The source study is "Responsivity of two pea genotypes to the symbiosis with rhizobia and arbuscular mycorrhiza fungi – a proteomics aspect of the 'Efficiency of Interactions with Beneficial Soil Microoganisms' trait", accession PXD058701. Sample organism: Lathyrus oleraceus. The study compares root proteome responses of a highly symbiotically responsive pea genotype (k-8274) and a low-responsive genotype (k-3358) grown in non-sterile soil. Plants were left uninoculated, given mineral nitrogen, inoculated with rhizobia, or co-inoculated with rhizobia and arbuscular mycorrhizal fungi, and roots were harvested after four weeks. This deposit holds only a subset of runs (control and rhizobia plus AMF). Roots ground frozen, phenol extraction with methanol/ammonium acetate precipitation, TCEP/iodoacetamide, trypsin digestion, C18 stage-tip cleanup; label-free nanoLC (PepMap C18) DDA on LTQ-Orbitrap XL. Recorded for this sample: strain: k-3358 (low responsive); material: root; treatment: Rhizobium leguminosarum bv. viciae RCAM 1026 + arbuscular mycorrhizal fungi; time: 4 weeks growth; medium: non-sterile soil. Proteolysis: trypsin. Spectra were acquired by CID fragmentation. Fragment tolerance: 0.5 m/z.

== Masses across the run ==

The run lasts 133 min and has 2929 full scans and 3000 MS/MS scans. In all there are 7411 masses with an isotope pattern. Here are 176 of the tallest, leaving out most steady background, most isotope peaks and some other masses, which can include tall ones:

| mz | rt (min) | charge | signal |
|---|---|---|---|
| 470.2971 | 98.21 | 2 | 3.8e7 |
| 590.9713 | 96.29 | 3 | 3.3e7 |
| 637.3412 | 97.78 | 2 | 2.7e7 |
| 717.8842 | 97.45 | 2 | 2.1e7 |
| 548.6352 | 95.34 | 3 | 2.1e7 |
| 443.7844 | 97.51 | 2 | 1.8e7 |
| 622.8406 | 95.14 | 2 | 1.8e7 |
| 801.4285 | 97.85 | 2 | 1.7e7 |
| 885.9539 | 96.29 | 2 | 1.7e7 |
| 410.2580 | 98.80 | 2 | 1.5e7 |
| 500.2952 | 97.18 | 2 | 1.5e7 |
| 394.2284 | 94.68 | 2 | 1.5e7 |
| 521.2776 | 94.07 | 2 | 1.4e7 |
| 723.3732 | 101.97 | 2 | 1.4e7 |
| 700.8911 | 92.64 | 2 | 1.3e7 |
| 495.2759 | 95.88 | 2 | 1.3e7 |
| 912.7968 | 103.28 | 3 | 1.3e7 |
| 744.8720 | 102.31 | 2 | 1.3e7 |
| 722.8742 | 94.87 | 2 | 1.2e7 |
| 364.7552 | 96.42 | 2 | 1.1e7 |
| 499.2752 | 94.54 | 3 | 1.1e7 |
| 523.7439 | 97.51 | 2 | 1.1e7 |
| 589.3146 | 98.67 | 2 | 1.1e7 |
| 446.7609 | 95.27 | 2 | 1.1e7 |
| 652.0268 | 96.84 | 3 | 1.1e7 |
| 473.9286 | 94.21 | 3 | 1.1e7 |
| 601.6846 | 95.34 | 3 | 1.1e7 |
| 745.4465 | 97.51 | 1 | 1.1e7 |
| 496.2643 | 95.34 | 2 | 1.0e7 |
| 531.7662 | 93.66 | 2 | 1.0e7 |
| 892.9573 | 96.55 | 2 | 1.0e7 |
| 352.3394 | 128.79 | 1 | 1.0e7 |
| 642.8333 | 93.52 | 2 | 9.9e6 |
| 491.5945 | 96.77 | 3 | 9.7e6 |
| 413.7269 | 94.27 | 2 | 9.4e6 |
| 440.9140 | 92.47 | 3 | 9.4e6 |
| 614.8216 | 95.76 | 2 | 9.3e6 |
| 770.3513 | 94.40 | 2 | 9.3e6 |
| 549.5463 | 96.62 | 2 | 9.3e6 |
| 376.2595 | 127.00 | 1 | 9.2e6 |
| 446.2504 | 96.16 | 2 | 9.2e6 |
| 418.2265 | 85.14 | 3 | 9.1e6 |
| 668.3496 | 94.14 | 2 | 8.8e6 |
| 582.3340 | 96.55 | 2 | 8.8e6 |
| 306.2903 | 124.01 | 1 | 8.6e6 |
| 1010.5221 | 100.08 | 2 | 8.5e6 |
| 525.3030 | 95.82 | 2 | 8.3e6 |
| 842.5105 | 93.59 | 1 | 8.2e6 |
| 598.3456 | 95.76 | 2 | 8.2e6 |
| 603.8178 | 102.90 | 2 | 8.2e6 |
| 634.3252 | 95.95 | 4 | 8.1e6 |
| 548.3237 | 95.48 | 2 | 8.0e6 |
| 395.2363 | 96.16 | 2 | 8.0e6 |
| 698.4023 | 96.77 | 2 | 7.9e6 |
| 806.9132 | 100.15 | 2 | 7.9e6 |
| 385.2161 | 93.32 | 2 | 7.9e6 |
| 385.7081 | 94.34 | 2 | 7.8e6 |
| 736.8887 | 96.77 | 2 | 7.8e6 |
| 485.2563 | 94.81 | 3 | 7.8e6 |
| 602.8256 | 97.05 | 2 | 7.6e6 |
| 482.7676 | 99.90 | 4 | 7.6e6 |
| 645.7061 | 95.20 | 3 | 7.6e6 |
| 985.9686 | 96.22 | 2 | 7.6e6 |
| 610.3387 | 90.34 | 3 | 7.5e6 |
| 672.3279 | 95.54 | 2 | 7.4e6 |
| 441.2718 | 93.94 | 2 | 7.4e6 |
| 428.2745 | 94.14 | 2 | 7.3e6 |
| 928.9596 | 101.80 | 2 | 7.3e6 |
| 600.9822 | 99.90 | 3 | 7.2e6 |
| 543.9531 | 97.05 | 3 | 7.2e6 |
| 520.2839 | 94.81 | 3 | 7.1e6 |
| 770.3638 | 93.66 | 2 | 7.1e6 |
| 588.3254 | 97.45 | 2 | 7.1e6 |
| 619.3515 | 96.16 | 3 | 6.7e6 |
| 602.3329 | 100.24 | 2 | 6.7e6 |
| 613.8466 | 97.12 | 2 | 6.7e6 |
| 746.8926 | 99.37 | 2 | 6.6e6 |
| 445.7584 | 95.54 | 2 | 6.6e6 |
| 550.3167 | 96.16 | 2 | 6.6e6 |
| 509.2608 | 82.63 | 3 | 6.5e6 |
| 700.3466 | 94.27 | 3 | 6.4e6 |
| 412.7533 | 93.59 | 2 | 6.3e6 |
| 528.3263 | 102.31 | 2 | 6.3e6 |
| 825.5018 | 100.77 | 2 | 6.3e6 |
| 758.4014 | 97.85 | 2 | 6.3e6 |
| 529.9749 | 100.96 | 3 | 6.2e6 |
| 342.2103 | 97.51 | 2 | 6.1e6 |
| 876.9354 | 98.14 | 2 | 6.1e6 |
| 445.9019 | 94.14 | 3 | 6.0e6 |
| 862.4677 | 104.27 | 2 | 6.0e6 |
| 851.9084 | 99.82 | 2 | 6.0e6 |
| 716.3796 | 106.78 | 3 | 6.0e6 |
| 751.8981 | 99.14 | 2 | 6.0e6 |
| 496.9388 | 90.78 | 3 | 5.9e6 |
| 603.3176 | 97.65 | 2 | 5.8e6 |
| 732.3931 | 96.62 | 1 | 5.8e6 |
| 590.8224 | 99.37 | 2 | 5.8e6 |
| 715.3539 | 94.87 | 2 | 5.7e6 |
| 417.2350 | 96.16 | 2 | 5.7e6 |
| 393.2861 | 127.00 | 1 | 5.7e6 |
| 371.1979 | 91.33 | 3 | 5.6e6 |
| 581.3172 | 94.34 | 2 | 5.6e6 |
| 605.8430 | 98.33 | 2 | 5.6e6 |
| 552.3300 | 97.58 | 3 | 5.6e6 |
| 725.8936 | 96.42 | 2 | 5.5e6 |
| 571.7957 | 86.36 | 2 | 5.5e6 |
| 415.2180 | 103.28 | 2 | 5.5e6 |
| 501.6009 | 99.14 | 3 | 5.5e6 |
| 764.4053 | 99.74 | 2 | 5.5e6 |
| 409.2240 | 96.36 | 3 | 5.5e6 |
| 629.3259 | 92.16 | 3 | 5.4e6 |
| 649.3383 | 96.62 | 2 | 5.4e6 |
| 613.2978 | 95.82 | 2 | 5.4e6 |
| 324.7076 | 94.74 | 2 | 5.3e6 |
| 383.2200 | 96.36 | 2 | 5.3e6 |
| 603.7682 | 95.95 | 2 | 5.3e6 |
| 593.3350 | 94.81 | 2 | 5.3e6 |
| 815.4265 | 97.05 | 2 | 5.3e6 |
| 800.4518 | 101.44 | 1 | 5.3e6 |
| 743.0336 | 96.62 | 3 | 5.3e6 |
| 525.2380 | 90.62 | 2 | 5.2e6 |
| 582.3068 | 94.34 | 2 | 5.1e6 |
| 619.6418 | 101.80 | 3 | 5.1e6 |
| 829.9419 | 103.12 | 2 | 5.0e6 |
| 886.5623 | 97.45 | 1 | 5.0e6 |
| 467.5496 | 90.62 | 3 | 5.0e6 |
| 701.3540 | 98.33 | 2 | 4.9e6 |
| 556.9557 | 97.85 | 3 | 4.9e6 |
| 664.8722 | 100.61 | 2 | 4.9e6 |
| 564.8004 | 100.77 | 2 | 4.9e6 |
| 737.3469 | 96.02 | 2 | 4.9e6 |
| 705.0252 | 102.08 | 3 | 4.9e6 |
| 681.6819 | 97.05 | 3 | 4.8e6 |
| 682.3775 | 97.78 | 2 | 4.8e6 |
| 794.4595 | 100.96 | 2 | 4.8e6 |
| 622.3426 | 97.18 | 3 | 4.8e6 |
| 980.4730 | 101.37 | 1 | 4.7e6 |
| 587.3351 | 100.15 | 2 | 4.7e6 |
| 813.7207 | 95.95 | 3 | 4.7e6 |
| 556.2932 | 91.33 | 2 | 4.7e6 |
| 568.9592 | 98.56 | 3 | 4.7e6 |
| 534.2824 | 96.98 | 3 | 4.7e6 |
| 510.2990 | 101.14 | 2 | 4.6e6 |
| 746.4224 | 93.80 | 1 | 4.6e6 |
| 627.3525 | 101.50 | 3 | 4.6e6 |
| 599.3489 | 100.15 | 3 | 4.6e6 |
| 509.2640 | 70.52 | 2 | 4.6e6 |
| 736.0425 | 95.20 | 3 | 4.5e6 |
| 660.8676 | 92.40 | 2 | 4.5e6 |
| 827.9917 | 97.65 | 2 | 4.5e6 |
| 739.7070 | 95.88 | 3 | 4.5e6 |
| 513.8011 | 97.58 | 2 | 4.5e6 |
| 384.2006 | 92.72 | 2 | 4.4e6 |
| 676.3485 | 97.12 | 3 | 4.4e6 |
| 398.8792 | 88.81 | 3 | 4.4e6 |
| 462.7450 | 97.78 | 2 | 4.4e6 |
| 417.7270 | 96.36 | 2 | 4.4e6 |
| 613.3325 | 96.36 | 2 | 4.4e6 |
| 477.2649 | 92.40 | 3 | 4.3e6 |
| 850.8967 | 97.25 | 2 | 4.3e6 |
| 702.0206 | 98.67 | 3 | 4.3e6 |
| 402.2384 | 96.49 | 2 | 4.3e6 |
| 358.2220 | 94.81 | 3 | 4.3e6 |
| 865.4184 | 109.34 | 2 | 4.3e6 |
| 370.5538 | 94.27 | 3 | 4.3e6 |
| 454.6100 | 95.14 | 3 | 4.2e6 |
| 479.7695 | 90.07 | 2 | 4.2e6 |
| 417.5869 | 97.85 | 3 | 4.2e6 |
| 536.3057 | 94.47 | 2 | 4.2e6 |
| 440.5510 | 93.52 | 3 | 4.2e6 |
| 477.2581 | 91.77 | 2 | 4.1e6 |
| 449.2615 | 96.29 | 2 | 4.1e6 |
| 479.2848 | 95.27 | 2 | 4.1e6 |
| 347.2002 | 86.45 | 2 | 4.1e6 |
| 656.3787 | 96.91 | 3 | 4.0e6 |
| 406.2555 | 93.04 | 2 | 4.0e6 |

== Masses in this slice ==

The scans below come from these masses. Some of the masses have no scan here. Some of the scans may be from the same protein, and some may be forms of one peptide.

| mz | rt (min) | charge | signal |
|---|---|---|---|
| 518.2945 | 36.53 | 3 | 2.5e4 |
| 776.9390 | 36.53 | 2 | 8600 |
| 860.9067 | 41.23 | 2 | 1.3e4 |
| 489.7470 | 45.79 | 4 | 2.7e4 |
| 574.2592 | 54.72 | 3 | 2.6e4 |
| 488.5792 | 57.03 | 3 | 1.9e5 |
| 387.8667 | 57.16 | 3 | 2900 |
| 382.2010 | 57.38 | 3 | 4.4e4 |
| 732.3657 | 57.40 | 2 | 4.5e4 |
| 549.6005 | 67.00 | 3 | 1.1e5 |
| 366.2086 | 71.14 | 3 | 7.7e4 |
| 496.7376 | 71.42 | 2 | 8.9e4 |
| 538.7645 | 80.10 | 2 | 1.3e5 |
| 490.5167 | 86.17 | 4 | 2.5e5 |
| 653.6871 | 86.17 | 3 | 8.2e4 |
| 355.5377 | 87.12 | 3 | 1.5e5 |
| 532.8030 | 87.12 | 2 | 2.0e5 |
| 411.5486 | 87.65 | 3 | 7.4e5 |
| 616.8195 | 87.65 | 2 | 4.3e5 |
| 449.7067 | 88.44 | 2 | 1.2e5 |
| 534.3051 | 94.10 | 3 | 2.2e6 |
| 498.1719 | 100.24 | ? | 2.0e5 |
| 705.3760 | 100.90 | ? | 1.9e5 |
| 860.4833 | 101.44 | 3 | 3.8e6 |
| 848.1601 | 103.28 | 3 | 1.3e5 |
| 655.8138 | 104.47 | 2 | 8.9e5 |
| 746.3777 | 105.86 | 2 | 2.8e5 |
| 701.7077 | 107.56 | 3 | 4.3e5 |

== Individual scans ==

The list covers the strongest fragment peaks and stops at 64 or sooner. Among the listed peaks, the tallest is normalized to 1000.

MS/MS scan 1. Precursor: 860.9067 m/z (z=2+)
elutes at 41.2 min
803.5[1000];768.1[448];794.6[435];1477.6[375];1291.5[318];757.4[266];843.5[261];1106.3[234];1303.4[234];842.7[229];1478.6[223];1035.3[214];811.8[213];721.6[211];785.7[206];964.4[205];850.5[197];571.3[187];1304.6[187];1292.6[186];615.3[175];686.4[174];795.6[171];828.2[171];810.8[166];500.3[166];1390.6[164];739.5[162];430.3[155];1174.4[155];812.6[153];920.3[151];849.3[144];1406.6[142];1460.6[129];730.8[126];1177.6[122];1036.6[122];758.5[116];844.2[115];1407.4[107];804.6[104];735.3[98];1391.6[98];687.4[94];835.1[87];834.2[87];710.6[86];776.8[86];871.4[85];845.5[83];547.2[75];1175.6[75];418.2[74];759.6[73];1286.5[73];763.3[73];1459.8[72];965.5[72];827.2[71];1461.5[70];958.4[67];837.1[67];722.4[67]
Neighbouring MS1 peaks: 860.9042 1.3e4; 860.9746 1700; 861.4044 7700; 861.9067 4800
Interpreted peaks:
418.2 y4
547.2 y5
763.3 y7
850.5 y8
964.4 y9
1035.3 y10
1106.3 y11
1177.6 y12
1291.5 y13
1406.6 y14
768.1 y15²⁺
430.3 b4
615.3 b6
686.4 b7
757.4 b8
871.4 b9
958.4 b10
1174.4 b12
1303.4 b13
1390.6 b14
1477.6 b15
803.5 b16²⁺
1286.5 b13-NH3
1459.8 b15-H2O
1460.6 b15-NH3
739.5 b15²⁺ or b8-H2O
687.4 b7 M+1
758.5 b8 M+1
965.5 y9 M+1
1175.6 b12 M+1
1292.6 y13 M+1
1304.6 b13 M+1
1391.6 b14 M+1
1407.4 y14 M+1
1461.5 b15-NH3 M+1
1478.6 b15 M+1
Candidates, best first: {"SVKDNAAANSSEESSKP": 0.99}
Protein: a variant or close relative of Uncharacterized protein (KIW84_012826, A0A9D5BIT8)

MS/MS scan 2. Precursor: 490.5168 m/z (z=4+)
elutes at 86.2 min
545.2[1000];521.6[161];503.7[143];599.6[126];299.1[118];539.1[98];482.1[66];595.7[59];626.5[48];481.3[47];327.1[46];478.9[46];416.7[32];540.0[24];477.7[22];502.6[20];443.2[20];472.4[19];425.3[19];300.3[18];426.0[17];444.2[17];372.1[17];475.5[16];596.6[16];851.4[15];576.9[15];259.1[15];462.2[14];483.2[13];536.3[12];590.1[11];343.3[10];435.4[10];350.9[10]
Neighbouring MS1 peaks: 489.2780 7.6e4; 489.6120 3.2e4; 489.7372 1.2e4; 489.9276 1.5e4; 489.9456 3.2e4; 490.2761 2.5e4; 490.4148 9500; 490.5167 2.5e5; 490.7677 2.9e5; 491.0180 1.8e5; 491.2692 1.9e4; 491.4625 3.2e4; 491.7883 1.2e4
Interpreted peaks:
503.7 y9²⁺
416.7 y11³⁺
478.9 y13³⁺
502.6 y14³⁺
521.6 y15³⁺
545.2 y16³⁺
599.6 y17³⁺
327.1 b2
477.7 b9²⁺
539.1 y16-H2O³⁺
299.1 a2
Candidates, best first: {"YYAGAADKIHGEVLKPAR": 0.99}
Protein: a variant or close relative of Aldehyde dehydrogenase 1 (KIW84_070386, A0A9D4VG67)

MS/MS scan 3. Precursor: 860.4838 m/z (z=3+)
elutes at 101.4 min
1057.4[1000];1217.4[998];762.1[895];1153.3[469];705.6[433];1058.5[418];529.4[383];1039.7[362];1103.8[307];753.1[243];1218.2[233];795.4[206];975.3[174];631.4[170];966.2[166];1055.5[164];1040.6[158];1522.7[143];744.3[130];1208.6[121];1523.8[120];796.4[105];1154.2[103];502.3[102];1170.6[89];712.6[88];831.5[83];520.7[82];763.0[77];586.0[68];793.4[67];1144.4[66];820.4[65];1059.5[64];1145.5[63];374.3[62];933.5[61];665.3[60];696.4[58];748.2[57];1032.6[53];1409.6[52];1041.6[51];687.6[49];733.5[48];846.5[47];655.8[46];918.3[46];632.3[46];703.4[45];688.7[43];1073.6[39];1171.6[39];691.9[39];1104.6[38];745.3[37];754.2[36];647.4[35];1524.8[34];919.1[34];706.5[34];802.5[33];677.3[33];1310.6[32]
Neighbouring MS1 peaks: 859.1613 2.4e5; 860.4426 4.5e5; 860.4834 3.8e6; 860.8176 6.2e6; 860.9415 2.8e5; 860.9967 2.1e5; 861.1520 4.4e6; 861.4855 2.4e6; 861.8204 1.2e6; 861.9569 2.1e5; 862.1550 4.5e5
Interpreted peaks:
374.3 y3
502.3 y4
631.4 y5
744.3 y6
831.5 y7
1057.4 y9
529.4 y9²⁺
1170.6 y10
586.0 y10²⁺
691.9 y12²⁺
677.3 b6
1310.6 b12
655.8 b12²⁺
1409.6 b13
705.6 b13²⁺
1522.7 b14
762.1 b14²⁺
975.3 b18²⁺
1039.7 b19²⁺
1103.8 b20²⁺
1153.3 b21²⁺
1217.4 b22²⁺
753.1 b14-H2O²⁺
966.2 b18-H2O²⁺
632.3 y5 M+1
745.3 y6 M+1
1058.5 y9 M+1
1171.6 y10 M+1
1523.8 b14 M+1
Candidates, best first: {"FTEPTTPKPVVIVLPESLEQVQK": 0.99}
Protein: FAD-binding PCMH-type domain-containing protein (KIW84_063536, A0A9D4W9T6)

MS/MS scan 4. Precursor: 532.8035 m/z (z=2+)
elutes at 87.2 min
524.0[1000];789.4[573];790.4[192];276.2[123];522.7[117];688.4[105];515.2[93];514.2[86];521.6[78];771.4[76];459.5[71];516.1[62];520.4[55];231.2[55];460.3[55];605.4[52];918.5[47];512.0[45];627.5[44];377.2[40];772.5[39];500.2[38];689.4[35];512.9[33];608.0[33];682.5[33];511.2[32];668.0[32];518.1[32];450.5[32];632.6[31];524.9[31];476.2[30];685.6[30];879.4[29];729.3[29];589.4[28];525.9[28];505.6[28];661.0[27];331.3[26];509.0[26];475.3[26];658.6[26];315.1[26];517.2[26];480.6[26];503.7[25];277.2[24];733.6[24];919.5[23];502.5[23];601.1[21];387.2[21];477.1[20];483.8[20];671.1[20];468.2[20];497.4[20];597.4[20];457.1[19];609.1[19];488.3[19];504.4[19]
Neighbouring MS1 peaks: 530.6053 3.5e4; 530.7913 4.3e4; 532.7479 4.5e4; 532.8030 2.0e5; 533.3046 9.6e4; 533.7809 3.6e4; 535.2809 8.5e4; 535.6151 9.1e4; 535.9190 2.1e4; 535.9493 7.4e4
Interpreted peaks:
331.3 y3
589.4 y5
688.4 y6
789.4 y7
276.2 b2
377.2 b3
605.4 b5
918.5 b8
771.4 y7-H2O
524.0 precursor-H2O²⁺
689.4 y6 M+1
772.5 y7-H2O M+1
790.4 y7 M+1
919.5 b8 M+1
Candidates, best first: {"FKTVEEAIK": 0.98}
Protein: Aldehyde dehydrogenase 1 (KIW84_070386, A0A9D4VG67)

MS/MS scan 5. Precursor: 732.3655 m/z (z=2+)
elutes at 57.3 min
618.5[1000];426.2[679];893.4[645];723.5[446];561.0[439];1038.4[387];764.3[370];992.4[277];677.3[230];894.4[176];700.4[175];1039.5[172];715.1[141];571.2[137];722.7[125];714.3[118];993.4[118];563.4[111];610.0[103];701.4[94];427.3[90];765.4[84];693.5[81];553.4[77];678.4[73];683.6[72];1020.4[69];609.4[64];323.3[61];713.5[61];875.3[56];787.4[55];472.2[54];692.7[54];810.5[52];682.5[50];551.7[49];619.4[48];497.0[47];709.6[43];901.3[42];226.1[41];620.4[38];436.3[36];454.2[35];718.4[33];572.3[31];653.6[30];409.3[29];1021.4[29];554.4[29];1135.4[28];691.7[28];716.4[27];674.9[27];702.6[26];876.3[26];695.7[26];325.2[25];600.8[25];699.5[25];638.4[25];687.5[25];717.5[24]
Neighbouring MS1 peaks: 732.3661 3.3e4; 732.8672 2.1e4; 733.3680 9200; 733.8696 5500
Interpreted peaks:
426.2 y4
563.4 y5
677.3 y7
764.3 y8
893.4 y9
992.4 y10
561.0 y11²⁺
618.5 y12²⁺
472.2 b4
571.2 b5
700.4 b6
787.4 b7
901.3 b9
1038.4 b10
1135.4 b11
409.3 y4-NH3
875.3 y9-H2O
454.2 b4-H2O
553.4 b5-H2O
1020.4 b10-H2O
723.5 precursor-H2O²⁺
427.3 y4 M+1
572.3 b5 M+1
678.4 y7 M+1
701.4 b6 M+1
765.4 y8 M+1
894.4 y9 M+1
993.4 y10 M+1
1039.5 b10 M+1
Candidates, best first: {"LDDKVESGGHPGPR": 0.99}
Protein: Nitrile-specifier protein 5 (KIW84_010205, A0A9D4YJB3)

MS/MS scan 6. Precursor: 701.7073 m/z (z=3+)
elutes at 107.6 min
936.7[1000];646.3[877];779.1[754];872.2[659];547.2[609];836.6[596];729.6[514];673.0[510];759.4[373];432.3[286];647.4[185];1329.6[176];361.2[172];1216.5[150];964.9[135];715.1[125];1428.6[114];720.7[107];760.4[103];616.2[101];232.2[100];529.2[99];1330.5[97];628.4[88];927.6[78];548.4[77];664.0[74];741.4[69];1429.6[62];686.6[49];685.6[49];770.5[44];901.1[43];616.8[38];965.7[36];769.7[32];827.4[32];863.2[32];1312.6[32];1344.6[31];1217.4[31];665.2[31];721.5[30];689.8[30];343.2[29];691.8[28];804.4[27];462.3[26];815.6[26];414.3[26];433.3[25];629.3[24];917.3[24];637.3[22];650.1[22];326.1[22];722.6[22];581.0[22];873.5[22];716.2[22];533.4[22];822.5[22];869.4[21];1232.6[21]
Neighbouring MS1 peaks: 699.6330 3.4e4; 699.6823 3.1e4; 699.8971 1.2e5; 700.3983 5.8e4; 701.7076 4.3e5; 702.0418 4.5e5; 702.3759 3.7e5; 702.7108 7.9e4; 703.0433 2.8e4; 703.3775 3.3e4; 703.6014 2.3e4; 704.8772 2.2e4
Interpreted peaks:
232.2 y2
361.2 y3
432.3 y4
547.2 y5
646.3 y6
759.4 y7
462.3 b4
533.4 b5
581.0 b11²⁺
616.2 b12²⁺
1344.6 b13
673.0 b13²⁺
729.6 b14²⁺
779.1 b15²⁺
836.6 b16²⁺
872.2 b17²⁺
936.7 b18²⁺
964.9 b19²⁺
343.2 y3-H2O
529.2 y5-H2O
628.4 y6-H2O
720.7 b14-H2O²⁺
927.6 b18-H2O²⁺
433.3 y4 M+1
548.4 y5 M+1
647.4 y6 M+1
760.4 y7 M+1
Candidates, best first: {"KYGLAADNVLDALLVDAEGR": 0.99}
Protein: FAD-binding PCMH-type domain-containing protein (KIW84_063536, A0A9D4W9T6)

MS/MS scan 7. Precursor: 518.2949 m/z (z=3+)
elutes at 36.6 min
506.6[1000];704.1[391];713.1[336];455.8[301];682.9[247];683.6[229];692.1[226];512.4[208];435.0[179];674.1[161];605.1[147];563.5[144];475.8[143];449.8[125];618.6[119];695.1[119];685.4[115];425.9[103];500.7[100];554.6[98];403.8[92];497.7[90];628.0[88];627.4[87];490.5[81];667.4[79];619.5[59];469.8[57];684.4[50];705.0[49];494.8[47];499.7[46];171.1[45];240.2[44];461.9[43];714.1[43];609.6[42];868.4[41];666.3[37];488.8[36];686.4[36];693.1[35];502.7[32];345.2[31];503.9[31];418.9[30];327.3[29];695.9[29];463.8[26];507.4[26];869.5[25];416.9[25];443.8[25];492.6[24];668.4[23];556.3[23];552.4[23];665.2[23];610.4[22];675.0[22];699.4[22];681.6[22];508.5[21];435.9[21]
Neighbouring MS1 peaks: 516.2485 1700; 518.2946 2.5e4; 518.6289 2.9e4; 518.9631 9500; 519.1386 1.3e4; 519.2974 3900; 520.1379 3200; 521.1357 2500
Interpreted peaks:
345.2 y3
627.4 y6
868.4 y9
435.0 y9²⁺
563.5 y11²⁺
692.1 y13²⁺
171.1 b2
556.3 b5
685.4 b6
605.1 b12²⁺
403.8 b12³⁺
704.1 b14²⁺
552.4 y5-H2O
425.9 y9-H2O²⁺
490.5 y10-H2O²⁺
618.6 y12-H2O²⁺
682.9 y13-H2O²⁺
695.1 b14-H2O²⁺
512.4 precursor-H2O³⁺
686.4 b6 M+1
Candidates, best first: {"AVEKKEPSGGPKPTK": 0.99}
Protein: Elongation factor 1-alpha (KIW84_065173, A0A9D4WEL5)

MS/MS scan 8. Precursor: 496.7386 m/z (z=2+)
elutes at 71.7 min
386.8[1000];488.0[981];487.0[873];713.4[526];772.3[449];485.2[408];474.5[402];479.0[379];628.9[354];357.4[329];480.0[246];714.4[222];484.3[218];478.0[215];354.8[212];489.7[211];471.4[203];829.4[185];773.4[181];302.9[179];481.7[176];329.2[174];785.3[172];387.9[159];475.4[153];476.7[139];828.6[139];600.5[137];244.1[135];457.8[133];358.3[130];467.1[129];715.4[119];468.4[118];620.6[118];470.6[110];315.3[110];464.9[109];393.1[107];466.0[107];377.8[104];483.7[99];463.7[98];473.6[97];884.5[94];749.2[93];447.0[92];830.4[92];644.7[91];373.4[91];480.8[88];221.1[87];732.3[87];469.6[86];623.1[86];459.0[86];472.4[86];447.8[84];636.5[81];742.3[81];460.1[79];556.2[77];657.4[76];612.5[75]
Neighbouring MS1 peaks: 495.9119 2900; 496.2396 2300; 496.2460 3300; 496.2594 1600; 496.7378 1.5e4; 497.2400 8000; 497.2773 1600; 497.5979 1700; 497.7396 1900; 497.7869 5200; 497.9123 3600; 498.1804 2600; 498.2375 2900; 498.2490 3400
Interpreted peaks:
244.1 y2
471.4 y4
600.5 y5
772.3 y7
386.8 y7²⁺
829.4 y8
221.1 b2
393.1 b4
732.3 b7-NH3
488.0 precursor-H2O²⁺
472.4 y4 M+1
773.4 y7 M+1
830.4 y8 M+1
Candidates, best first: {"YGGDEINPK": 0.99}
Protein: Annexin (KIW84_044880, A0A9D4XHI7)

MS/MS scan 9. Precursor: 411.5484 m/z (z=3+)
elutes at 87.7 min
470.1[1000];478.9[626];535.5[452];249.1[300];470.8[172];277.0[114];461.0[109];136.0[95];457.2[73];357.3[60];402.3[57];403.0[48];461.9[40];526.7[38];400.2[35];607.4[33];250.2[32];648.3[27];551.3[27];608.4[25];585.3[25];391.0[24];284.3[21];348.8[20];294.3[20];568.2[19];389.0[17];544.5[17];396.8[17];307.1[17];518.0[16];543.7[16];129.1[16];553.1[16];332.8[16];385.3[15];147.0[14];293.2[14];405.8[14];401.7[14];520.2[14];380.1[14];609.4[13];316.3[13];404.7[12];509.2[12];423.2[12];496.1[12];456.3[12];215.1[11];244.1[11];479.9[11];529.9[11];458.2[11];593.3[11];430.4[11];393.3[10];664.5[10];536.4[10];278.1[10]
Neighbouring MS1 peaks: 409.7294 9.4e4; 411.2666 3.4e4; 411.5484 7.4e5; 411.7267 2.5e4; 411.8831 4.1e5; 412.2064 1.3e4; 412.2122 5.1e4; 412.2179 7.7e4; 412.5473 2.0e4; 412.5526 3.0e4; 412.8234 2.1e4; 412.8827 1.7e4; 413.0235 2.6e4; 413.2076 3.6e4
Interpreted peaks:
457.2 y3
585.3 y4
478.9 y7²⁺
535.5 y8²⁺
648.3 b5
470.1 b7²⁺
249.1 a2
277.0 b2 or y6³⁺
136.0 imm(Y)
458.2 y3 M+1
Candidates, best first: {"YLQDKQYFK": 0.99}
Protein: FAD-binding PCMH-type domain-containing protein (KIW84_063536, A0A9D4W9T6)

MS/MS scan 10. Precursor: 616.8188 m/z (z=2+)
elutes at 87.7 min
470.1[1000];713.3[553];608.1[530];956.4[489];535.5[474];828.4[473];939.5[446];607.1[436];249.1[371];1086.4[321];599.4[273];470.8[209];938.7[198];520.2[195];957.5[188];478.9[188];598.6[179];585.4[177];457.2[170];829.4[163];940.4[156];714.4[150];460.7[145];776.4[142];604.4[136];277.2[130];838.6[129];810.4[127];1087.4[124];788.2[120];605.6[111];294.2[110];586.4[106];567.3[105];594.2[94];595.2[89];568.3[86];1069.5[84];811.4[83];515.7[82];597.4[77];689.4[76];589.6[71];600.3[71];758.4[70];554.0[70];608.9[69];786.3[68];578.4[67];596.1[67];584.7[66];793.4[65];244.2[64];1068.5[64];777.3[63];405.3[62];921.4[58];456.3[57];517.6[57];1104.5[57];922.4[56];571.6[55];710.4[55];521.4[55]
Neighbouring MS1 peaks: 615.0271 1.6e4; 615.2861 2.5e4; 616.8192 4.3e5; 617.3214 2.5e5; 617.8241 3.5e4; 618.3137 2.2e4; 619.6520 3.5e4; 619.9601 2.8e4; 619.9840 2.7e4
Same neutral mass as scan 9, in a different charge state and at about the same time. The peaks in common include that scan's y3, y4, y7²⁺ and y8²⁺.
Interpreted peaks:
294.2 y2
457.2 y3
585.4 y4
713.3 y5
828.4 y6
956.4 y7
478.9 y7²⁺
535.5 y8²⁺
277.2 b2
405.3 b3
520.2 b4
776.4 b6
939.5 b7
1086.4 b8
567.3 y4-H2O
810.4 y6-H2O
758.4 b6-H2O
921.4 b7-H2O
1068.5 b8-H2O
249.1 a2
1069.5 b8-NH3 or y8
608.1 precursor-H2O²⁺
521.4 b4 M+1
714.4 y5 M+1
777.3 b6 M+1
829.4 y6 M+1
940.4 b7 M+1
957.5 y7 M+1
1087.4 b8 M+1
Candidates, best first: {"YLQDKQYFK": 0.99}
Protein: FAD-binding PCMH-type domain-containing protein (KIW84_063536, A0A9D4W9T6)

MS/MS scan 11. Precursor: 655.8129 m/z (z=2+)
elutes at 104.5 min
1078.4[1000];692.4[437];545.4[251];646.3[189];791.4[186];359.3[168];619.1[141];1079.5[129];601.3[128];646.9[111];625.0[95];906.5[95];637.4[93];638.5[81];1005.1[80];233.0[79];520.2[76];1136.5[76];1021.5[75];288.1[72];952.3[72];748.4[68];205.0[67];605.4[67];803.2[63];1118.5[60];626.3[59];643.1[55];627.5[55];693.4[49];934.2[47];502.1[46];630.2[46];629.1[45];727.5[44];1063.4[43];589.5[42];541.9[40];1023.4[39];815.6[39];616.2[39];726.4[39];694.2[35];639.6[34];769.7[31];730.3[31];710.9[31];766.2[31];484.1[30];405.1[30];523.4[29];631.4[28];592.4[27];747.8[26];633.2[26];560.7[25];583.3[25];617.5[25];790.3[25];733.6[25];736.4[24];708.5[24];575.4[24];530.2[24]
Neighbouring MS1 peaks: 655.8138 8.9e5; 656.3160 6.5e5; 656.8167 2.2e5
Interpreted peaks:
288.1 y2
359.3 y3
545.4 y4
692.4 y5
791.4 y6
906.5 y7
1021.5 y8
1078.4 y9
233.0 b2
405.1 b4
520.2 b5
619.1 b6
766.2 b7
952.3 b8
1023.4 b9
1136.5 b10
601.3 b6-H2O
748.4 b7-H2O
1118.5 b10-H2O
205.0 a2
646.9 precursor-H2O²⁺
693.4 y5 M+1
1079.5 y9 M+1
Candidates, best first: {"TMGDDVFWAIR": 0.99}
Protein: FAD-binding PCMH-type domain-containing protein (KIW84_063536, A0A9D4W9T6)

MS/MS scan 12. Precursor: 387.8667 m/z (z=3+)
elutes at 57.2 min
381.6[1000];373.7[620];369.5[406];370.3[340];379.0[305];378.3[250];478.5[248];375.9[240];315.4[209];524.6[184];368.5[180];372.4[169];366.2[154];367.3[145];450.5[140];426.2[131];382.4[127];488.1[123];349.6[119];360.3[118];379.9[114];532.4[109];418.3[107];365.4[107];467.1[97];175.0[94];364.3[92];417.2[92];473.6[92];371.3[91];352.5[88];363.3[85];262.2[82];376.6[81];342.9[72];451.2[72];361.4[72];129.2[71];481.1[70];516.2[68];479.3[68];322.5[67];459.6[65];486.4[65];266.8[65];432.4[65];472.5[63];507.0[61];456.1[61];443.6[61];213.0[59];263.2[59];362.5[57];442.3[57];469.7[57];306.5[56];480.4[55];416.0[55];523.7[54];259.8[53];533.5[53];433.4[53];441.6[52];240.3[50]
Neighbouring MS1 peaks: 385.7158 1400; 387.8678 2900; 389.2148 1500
Interpreted peaks:
175.0 y1
262.2 y2
418.3 y4
373.7 y7²⁺
417.2 b3
532.4 b4
315.4 b5²⁺
Candidates, best first: {"IM[Oxidation]RDPN[Deamidated]GVSR": 0.65, "IM[Oxidation]RDPNGVSR picked at isotope +1": 0.20}
Deamidation and a 13C precursor both add about 1 Da.
Protein: a variant or close relative of Polyadenylate-binding protein (KIW84_073253, A0A9D4VN47)

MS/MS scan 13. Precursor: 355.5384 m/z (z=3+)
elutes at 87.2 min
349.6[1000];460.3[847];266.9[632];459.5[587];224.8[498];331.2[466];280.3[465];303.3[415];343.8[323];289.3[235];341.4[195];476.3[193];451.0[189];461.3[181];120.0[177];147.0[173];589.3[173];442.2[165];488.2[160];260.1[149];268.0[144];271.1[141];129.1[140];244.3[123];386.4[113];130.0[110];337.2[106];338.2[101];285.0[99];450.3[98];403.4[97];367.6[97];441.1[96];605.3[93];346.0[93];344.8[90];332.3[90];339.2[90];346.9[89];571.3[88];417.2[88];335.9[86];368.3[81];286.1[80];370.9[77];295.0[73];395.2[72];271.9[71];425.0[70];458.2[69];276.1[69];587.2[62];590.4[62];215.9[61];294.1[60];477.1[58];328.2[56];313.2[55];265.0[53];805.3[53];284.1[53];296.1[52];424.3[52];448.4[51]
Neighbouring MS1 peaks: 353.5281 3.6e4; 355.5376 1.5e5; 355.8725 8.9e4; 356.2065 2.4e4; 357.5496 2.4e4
The same neutral mass as scan 4, in a different charge state and at about the same time. Recurring here: that scan's b2, b5, y3 and y5.
Interpreted peaks:
147.0 y1
260.1 y2
331.2 y3
460.3 y4
589.3 y5
395.2 y7²⁺
459.5 y8²⁺
276.1 b2
476.3 b4
605.3 b5
303.3 b5²⁺
367.6 b6²⁺
805.3 b7
403.4 b7²⁺
129.1 y1-H2O
313.2 y3-H2O
442.2 y4-H2O
571.3 y5-H2O
458.2 b4-H2O
349.6 precursor-H2O³⁺
120.0 imm(F)
461.3 y4 M+1
477.1 b4 M+1
590.4 y5 M+1
Candidates, best first: {"FKTVEEAIK": 0.99}
Protein: Aldehyde dehydrogenase 1 (KIW84_070386, A0A9D4VG67)

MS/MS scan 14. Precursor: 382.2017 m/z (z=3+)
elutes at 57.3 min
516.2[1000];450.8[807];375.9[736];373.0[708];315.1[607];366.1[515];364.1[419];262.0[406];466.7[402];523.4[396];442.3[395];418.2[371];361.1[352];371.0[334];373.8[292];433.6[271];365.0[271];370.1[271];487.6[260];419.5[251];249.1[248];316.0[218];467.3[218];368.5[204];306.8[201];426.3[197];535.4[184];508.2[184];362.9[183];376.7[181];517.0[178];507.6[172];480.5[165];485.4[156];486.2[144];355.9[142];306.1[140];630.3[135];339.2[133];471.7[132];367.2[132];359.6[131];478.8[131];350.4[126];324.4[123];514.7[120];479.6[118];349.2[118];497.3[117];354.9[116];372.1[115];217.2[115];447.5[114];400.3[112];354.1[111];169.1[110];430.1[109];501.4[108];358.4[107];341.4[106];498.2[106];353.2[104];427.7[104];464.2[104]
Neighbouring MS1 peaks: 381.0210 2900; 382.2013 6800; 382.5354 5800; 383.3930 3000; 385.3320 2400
Interpreted peaks:
262.0 y2
361.1 y3
418.2 y4
315.1 y6²⁺
450.8 y8²⁺
364.1 b6²⁺
442.3 b8²⁺
373.0 y7²⁺ or a3
516.2 b4 or y9²⁺
Candidates, best first: {"IMRDPNGVSR": 0.99}
Protein: a variant or close relative of Polyadenylate-binding protein (KIW84_073253, A0A9D4VN47)

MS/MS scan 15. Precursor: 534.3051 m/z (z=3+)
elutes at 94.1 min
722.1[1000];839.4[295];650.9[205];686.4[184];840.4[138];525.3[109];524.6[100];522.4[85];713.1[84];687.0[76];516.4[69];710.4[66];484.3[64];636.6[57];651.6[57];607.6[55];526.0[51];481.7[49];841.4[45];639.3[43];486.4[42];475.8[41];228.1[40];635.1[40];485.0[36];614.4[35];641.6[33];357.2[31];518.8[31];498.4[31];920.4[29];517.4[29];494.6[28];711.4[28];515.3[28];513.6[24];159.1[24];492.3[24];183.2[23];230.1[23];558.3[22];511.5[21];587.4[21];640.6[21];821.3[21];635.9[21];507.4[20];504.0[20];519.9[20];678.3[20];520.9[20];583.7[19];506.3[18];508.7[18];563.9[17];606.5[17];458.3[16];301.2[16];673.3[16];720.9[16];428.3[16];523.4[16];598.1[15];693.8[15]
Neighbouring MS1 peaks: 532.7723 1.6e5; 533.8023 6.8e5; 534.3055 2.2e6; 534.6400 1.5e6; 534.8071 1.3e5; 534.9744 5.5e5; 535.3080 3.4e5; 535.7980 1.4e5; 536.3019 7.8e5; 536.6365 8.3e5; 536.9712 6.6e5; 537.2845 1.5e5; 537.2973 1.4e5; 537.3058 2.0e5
Interpreted peaks:
486.4 y4
614.4 y5
507.4 y9²⁺
650.9 y12²⁺
686.4 y13²⁺
722.1 y14²⁺
159.1 b2
230.1 b3
558.3 b12²⁺
713.1 y14-H2O²⁺
Candidates, best first: {"SAAASSLSALKQPTIR": 0.99}
Protein: ATP citrate synthase (KIW84_014433, A0A9D5BMQ5)

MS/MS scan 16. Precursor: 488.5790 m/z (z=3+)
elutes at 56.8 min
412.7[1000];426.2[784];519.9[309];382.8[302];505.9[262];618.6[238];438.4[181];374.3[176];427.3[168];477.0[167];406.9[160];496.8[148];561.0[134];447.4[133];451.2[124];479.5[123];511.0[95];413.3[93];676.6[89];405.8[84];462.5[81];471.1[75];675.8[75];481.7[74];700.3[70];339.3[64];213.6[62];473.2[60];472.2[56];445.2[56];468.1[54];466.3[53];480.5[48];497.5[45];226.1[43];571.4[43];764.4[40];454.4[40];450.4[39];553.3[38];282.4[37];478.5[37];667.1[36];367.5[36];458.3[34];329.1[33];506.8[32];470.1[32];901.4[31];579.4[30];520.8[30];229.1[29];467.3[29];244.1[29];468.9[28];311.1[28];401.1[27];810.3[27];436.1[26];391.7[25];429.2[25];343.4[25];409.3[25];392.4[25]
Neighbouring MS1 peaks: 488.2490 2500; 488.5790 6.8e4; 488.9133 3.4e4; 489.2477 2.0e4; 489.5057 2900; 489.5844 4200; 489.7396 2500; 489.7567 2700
The same neutral mass as scan 5, in a different charge state and at about the same time. Shared peaks include scan 5's b5, b6, b9, y4, y8, y11²⁺ and y12²⁺.
Interpreted peaks:
329.1 y3
426.2 y4
339.3 y7²⁺
764.4 y8
382.8 y8²⁺
447.4 y9²⁺
496.8 y10²⁺
561.0 y11²⁺
618.6 y12²⁺
412.7 y12³⁺
675.8 y13²⁺
229.1 b2
571.4 b5
700.3 b6
901.4 b9
519.9 b10²⁺
438.4 y9-H2O²⁺
553.3 b5-H2O
511.0 b10-H2O²⁺
451.2 b9²⁺ or y13³⁺
427.3 y4 M+1
Candidates, best first: {"LDDKVESGGHPGPR": 0.99}
Protein: Nitrile-specifier protein 5 (KIW84_010205, A0A9D4YJB3)

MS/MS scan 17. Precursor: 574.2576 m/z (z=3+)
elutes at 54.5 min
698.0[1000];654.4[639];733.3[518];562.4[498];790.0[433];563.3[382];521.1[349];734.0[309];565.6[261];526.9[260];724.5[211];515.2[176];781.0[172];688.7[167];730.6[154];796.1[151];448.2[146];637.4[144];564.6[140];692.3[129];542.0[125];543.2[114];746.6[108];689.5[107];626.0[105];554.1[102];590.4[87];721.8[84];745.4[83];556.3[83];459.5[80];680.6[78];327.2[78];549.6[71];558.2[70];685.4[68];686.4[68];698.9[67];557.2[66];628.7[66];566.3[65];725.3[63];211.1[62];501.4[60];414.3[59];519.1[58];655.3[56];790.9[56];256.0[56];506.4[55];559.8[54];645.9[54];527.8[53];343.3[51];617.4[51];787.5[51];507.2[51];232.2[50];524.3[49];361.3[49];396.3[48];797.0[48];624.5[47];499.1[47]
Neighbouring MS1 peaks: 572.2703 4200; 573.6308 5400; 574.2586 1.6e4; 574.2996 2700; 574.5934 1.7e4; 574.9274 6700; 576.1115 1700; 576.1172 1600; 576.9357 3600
Interpreted peaks:
232.2 y2
361.3 y3
448.2 y4
692.3 y6
590.4 y10²⁺
626.0 y11²⁺
654.4 y12²⁺
698.0 y13²⁺
733.3 y14²⁺
790.0 y15²⁺
256.0 b3
327.2 b4
414.3 b5
515.2 b11²⁺
637.4 b13²⁺
745.4 b15²⁺
781.0 y15-H2O²⁺
396.3 b5-H2O
Candidates, best first: {"AALASGADKDEEDSEGR": 0.99}
Protein: STI1/HOP DP domain-containing protein (KIW84_056463, A0A9D4X3A9)

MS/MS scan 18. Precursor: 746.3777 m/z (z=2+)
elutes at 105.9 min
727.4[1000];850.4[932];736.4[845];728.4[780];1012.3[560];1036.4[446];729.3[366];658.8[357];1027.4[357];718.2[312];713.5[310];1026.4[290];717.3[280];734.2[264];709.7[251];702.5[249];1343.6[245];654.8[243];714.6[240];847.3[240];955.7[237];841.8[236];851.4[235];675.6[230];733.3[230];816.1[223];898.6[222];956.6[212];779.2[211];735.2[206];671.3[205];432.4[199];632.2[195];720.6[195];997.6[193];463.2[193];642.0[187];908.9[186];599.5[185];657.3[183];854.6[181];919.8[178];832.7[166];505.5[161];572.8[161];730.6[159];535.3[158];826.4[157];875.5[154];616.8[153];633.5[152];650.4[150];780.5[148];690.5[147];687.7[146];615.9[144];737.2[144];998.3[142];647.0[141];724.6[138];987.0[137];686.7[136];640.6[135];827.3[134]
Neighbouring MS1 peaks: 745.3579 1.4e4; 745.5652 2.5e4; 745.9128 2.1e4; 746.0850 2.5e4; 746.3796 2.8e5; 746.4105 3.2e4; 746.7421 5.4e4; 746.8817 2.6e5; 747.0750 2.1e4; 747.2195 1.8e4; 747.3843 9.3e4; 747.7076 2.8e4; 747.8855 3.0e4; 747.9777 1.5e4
Interpreted peaks:
632.2 y6
779.2 y7
850.4 y8
1036.4 y9
713.5 b6
851.4 y8 M+1
Candidates, best first: {"LNDLWAFDVVDGK": 0.90}
Protein: Nitrile-specifier protein 5 (KIW84_010205, A0A9D4YJB3)

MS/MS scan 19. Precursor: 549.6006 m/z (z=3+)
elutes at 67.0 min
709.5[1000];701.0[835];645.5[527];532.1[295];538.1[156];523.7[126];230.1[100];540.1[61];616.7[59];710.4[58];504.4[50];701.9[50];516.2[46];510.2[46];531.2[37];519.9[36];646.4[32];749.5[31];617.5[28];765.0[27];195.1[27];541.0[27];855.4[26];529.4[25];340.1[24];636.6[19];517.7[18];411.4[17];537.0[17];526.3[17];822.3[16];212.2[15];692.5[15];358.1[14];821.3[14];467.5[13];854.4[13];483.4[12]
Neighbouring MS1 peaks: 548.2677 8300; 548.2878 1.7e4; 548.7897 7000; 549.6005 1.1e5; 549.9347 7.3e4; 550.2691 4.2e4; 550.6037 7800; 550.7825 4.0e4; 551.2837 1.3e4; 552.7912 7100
Interpreted peaks:
504.4 y8²⁺
616.7 y10²⁺
645.5 y11²⁺
709.5 y12²⁺
516.2 y13³⁺
230.1 b2
340.1 b3-H2O
Candidates, best first: {"TQQGPQADRNQFEK": 0.90}
Protein: Aldehyde dehydrogenase 1 (KIW84_070386, A0A9D4VG67)

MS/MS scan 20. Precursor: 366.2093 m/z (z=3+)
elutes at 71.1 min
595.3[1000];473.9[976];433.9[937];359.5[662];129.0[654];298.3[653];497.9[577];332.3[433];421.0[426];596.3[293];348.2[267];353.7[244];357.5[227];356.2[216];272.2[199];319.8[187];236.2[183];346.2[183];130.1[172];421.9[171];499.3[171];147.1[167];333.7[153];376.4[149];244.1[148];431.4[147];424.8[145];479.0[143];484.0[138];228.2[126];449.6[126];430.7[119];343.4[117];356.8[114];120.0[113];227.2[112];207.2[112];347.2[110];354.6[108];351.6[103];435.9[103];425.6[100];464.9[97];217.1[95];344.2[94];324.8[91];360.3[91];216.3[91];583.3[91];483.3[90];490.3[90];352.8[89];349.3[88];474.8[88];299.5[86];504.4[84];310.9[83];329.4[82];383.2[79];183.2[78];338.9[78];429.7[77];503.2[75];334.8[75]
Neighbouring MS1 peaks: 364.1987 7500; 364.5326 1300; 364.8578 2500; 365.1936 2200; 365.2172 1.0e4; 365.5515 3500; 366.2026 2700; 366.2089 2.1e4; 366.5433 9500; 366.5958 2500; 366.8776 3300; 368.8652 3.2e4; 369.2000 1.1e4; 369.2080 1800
Interpreted peaks:
147.1 y1
332.3 y3
431.4 y4
383.2 b4
333.7 b7²⁺
Candidates, best first: {"SSHAIAVVGQK": 0.80}
Protein: Nitrile-specifier protein 5 (KIW84_010205, A0A9D4YJB3), if the peptide is right

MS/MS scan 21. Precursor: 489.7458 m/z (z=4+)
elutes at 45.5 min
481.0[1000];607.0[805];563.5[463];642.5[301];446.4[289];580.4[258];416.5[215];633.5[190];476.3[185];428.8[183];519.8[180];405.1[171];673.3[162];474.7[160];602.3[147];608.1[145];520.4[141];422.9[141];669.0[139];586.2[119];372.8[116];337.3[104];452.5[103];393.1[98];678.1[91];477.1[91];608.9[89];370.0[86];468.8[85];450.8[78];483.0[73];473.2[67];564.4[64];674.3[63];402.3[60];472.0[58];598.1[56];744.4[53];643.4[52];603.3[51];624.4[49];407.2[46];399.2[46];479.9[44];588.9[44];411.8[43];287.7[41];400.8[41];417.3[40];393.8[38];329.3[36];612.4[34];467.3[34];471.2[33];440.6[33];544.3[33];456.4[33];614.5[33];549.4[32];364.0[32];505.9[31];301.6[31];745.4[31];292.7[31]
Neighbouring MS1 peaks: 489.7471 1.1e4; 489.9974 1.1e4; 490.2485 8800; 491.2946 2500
Interpreted peaks:
519.8 y9²⁺
563.5 y10²⁺
607.0 y11²⁺
405.1 y11³⁺
642.5 y12²⁺
428.8 y12³⁺
678.1 y13²⁺
586.2 y17³⁺
329.3 b3
602.3 b6
673.3 b7
337.3 b7²⁺
372.8 b8²⁺
416.5 b9²⁺
476.3 y8²⁺ or y14³⁺
603.3 b6 M+1
674.3 b7 M+1
Candidates, best first: {"SIKDSAAASSSEEHSKPKP": 0.99}
Protein: Uncharacterized protein (KIW84_012826, A0A9D5BIT8)

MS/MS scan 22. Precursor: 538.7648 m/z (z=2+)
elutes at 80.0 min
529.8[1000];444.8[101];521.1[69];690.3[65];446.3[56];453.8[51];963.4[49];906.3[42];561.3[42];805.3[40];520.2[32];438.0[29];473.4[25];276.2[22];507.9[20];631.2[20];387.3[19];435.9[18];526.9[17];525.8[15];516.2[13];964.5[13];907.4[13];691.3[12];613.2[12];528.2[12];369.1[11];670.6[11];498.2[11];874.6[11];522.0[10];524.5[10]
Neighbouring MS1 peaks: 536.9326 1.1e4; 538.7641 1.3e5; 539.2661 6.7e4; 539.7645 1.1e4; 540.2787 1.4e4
Interpreted peaks:
276.2 y2
446.3 y4
561.3 y5
690.3 y6
805.3 y7
906.3 y8
453.8 y8²⁺
963.4 y9
516.2 b5
631.2 b6
444.8 y8-H2O²⁺
473.4 y9-H2O²⁺
529.8 precursor-H2O²⁺
691.3 y6 M+1
907.4 y8 M+1
964.5 y9 M+1
Candidates, best first: {"IGTDEDGLTR": 0.99}
Protein: Annexin (KIW84_044880, A0A9D4XHI7)

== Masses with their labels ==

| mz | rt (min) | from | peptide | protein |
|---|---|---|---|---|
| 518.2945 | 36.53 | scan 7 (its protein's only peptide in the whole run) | AVEKKEPSGGPKPTK | Elongation factor 1-alpha (A0A9D4WEL5) (rests on one peptide) |
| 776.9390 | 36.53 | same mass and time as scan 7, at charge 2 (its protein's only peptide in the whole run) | AVEKKEPSGGPKPTK | Elongation factor 1-alpha (A0A9D4WEL5) (rests on one peptide) |
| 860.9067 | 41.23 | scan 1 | SVKDNAAANSSEESSKP | a variant or close relative of Uncharacterized protein (A0A9D5BIT8) |
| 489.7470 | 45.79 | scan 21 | SIKDSAAASSSEEHSKPKP | Uncharacterized protein (A0A9D5BIT8) |
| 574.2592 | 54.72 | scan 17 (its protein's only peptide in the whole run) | AALASGADKDEEDSEGR | STI1/HOP DP domain-containing protein (A0A9D4X3A9) (rests on one peptide) |
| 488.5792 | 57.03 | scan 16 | LDDKVESGGHPGPR | Nitrile-specifier protein 5 (A0A9D4YJB3) |
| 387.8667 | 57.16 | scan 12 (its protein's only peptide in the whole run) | IM[Oxidation]RDPN[Deamidated]GVSR (uncertain) | a variant or close relative of Polyadenylate-binding protein (A0A9D4VN47) (rests on one peptide) |
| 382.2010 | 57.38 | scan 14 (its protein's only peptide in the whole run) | IMRDPNGVSR | a variant or close relative of Polyadenylate-binding protein (A0A9D4VN47) (rests on one peptide) |
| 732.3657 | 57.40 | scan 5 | LDDKVESGGHPGPR | Nitrile-specifier protein 5 (A0A9D4YJB3) |
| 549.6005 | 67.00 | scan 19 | TQQGPQADRNQFEK | Aldehyde dehydrogenase 1 (A0A9D4VG67) |
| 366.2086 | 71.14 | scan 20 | SSHAIAVVGQK (uncertain) | Nitrile-specifier protein 5 (A0A9D4YJB3), if the peptide is right |
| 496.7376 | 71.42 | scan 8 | YGGDEINPK | Annexin (A0A9D4XHI7) |
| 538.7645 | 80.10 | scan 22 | IGTDEDGLTR | Annexin (A0A9D4XHI7) |
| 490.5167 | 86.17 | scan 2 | YYAGAADKIHGEVLKPAR | a variant or close relative of Aldehyde dehydrogenase 1 (A0A9D4VG67) |
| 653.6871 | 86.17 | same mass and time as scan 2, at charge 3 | YYAGAADKIHGEVLKPAR | a variant or close relative of Aldehyde dehydrogenase 1 (A0A9D4VG67) |
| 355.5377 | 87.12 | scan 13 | FKTVEEAIK | Aldehyde dehydrogenase 1 (A0A9D4VG67) |
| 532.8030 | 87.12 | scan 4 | FKTVEEAIK | Aldehyde dehydrogenase 1 (A0A9D4VG67) |
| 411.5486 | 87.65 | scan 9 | YLQDKQYFK | FAD-binding PCMH-type domain-containing protein (A0A9D4W9T6) |
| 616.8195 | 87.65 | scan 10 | YLQDKQYFK | FAD-binding PCMH-type domain-containing protein (A0A9D4W9T6) |
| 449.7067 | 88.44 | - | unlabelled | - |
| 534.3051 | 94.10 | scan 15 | SAAASSLSALKQPTIR | ATP citrate synthase (A0A9D5BMQ5) |
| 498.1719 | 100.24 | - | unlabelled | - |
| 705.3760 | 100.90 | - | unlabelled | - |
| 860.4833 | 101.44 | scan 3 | FTEPTTPKPVVIVLPESLEQVQK | FAD-binding PCMH-type domain-containing protein (A0A9D4W9T6) |
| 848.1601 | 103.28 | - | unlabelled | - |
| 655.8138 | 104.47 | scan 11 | TMGDDVFWAIR | FAD-binding PCMH-type domain-containing protein (A0A9D4W9T6) |
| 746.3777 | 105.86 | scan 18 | LNDLWAFDVVDGK | Nitrile-specifier protein 5 (A0A9D4YJB3) |
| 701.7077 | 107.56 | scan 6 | KYGLAADNVLDALLVDAEGR | FAD-binding PCMH-type domain-containing protein (A0A9D4W9T6) |

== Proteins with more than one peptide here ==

- Scans 1 and 21: 2 peptides of Uncharacterized protein (KIW84_012826, A0A9D5BIT8) or of its close relatives.
- Scans 2, 4, 13 and 19: 3 peptides of Aldehyde dehydrogenase 1 (KIW84_070386, A0A9D4VG67) or of its close relatives.
- Scans 3, 6, 9, 10 and 11: 4 peptides of FAD-binding PCMH-type domain-containing protein (KIW84_063536, A0A9D4W9T6). These scans cover residues 74-96, 199-218, 224-234 and 370-378 of its 551 residues.
- Scans 5, 16 and 18: 2 peptides of Nitrile-specifier protein 5 (KIW84_010205, A0A9D4YJB3). These scans cover residues 148-160 and 272-285 of its 325 residues. Scan 20 may belong here too.
- Scans 8 and 22: 2 peptides of Annexin (KIW84_044880, A0A9D4XHI7). These scans cover residues 157-165 and 256-265 of its 312 residues.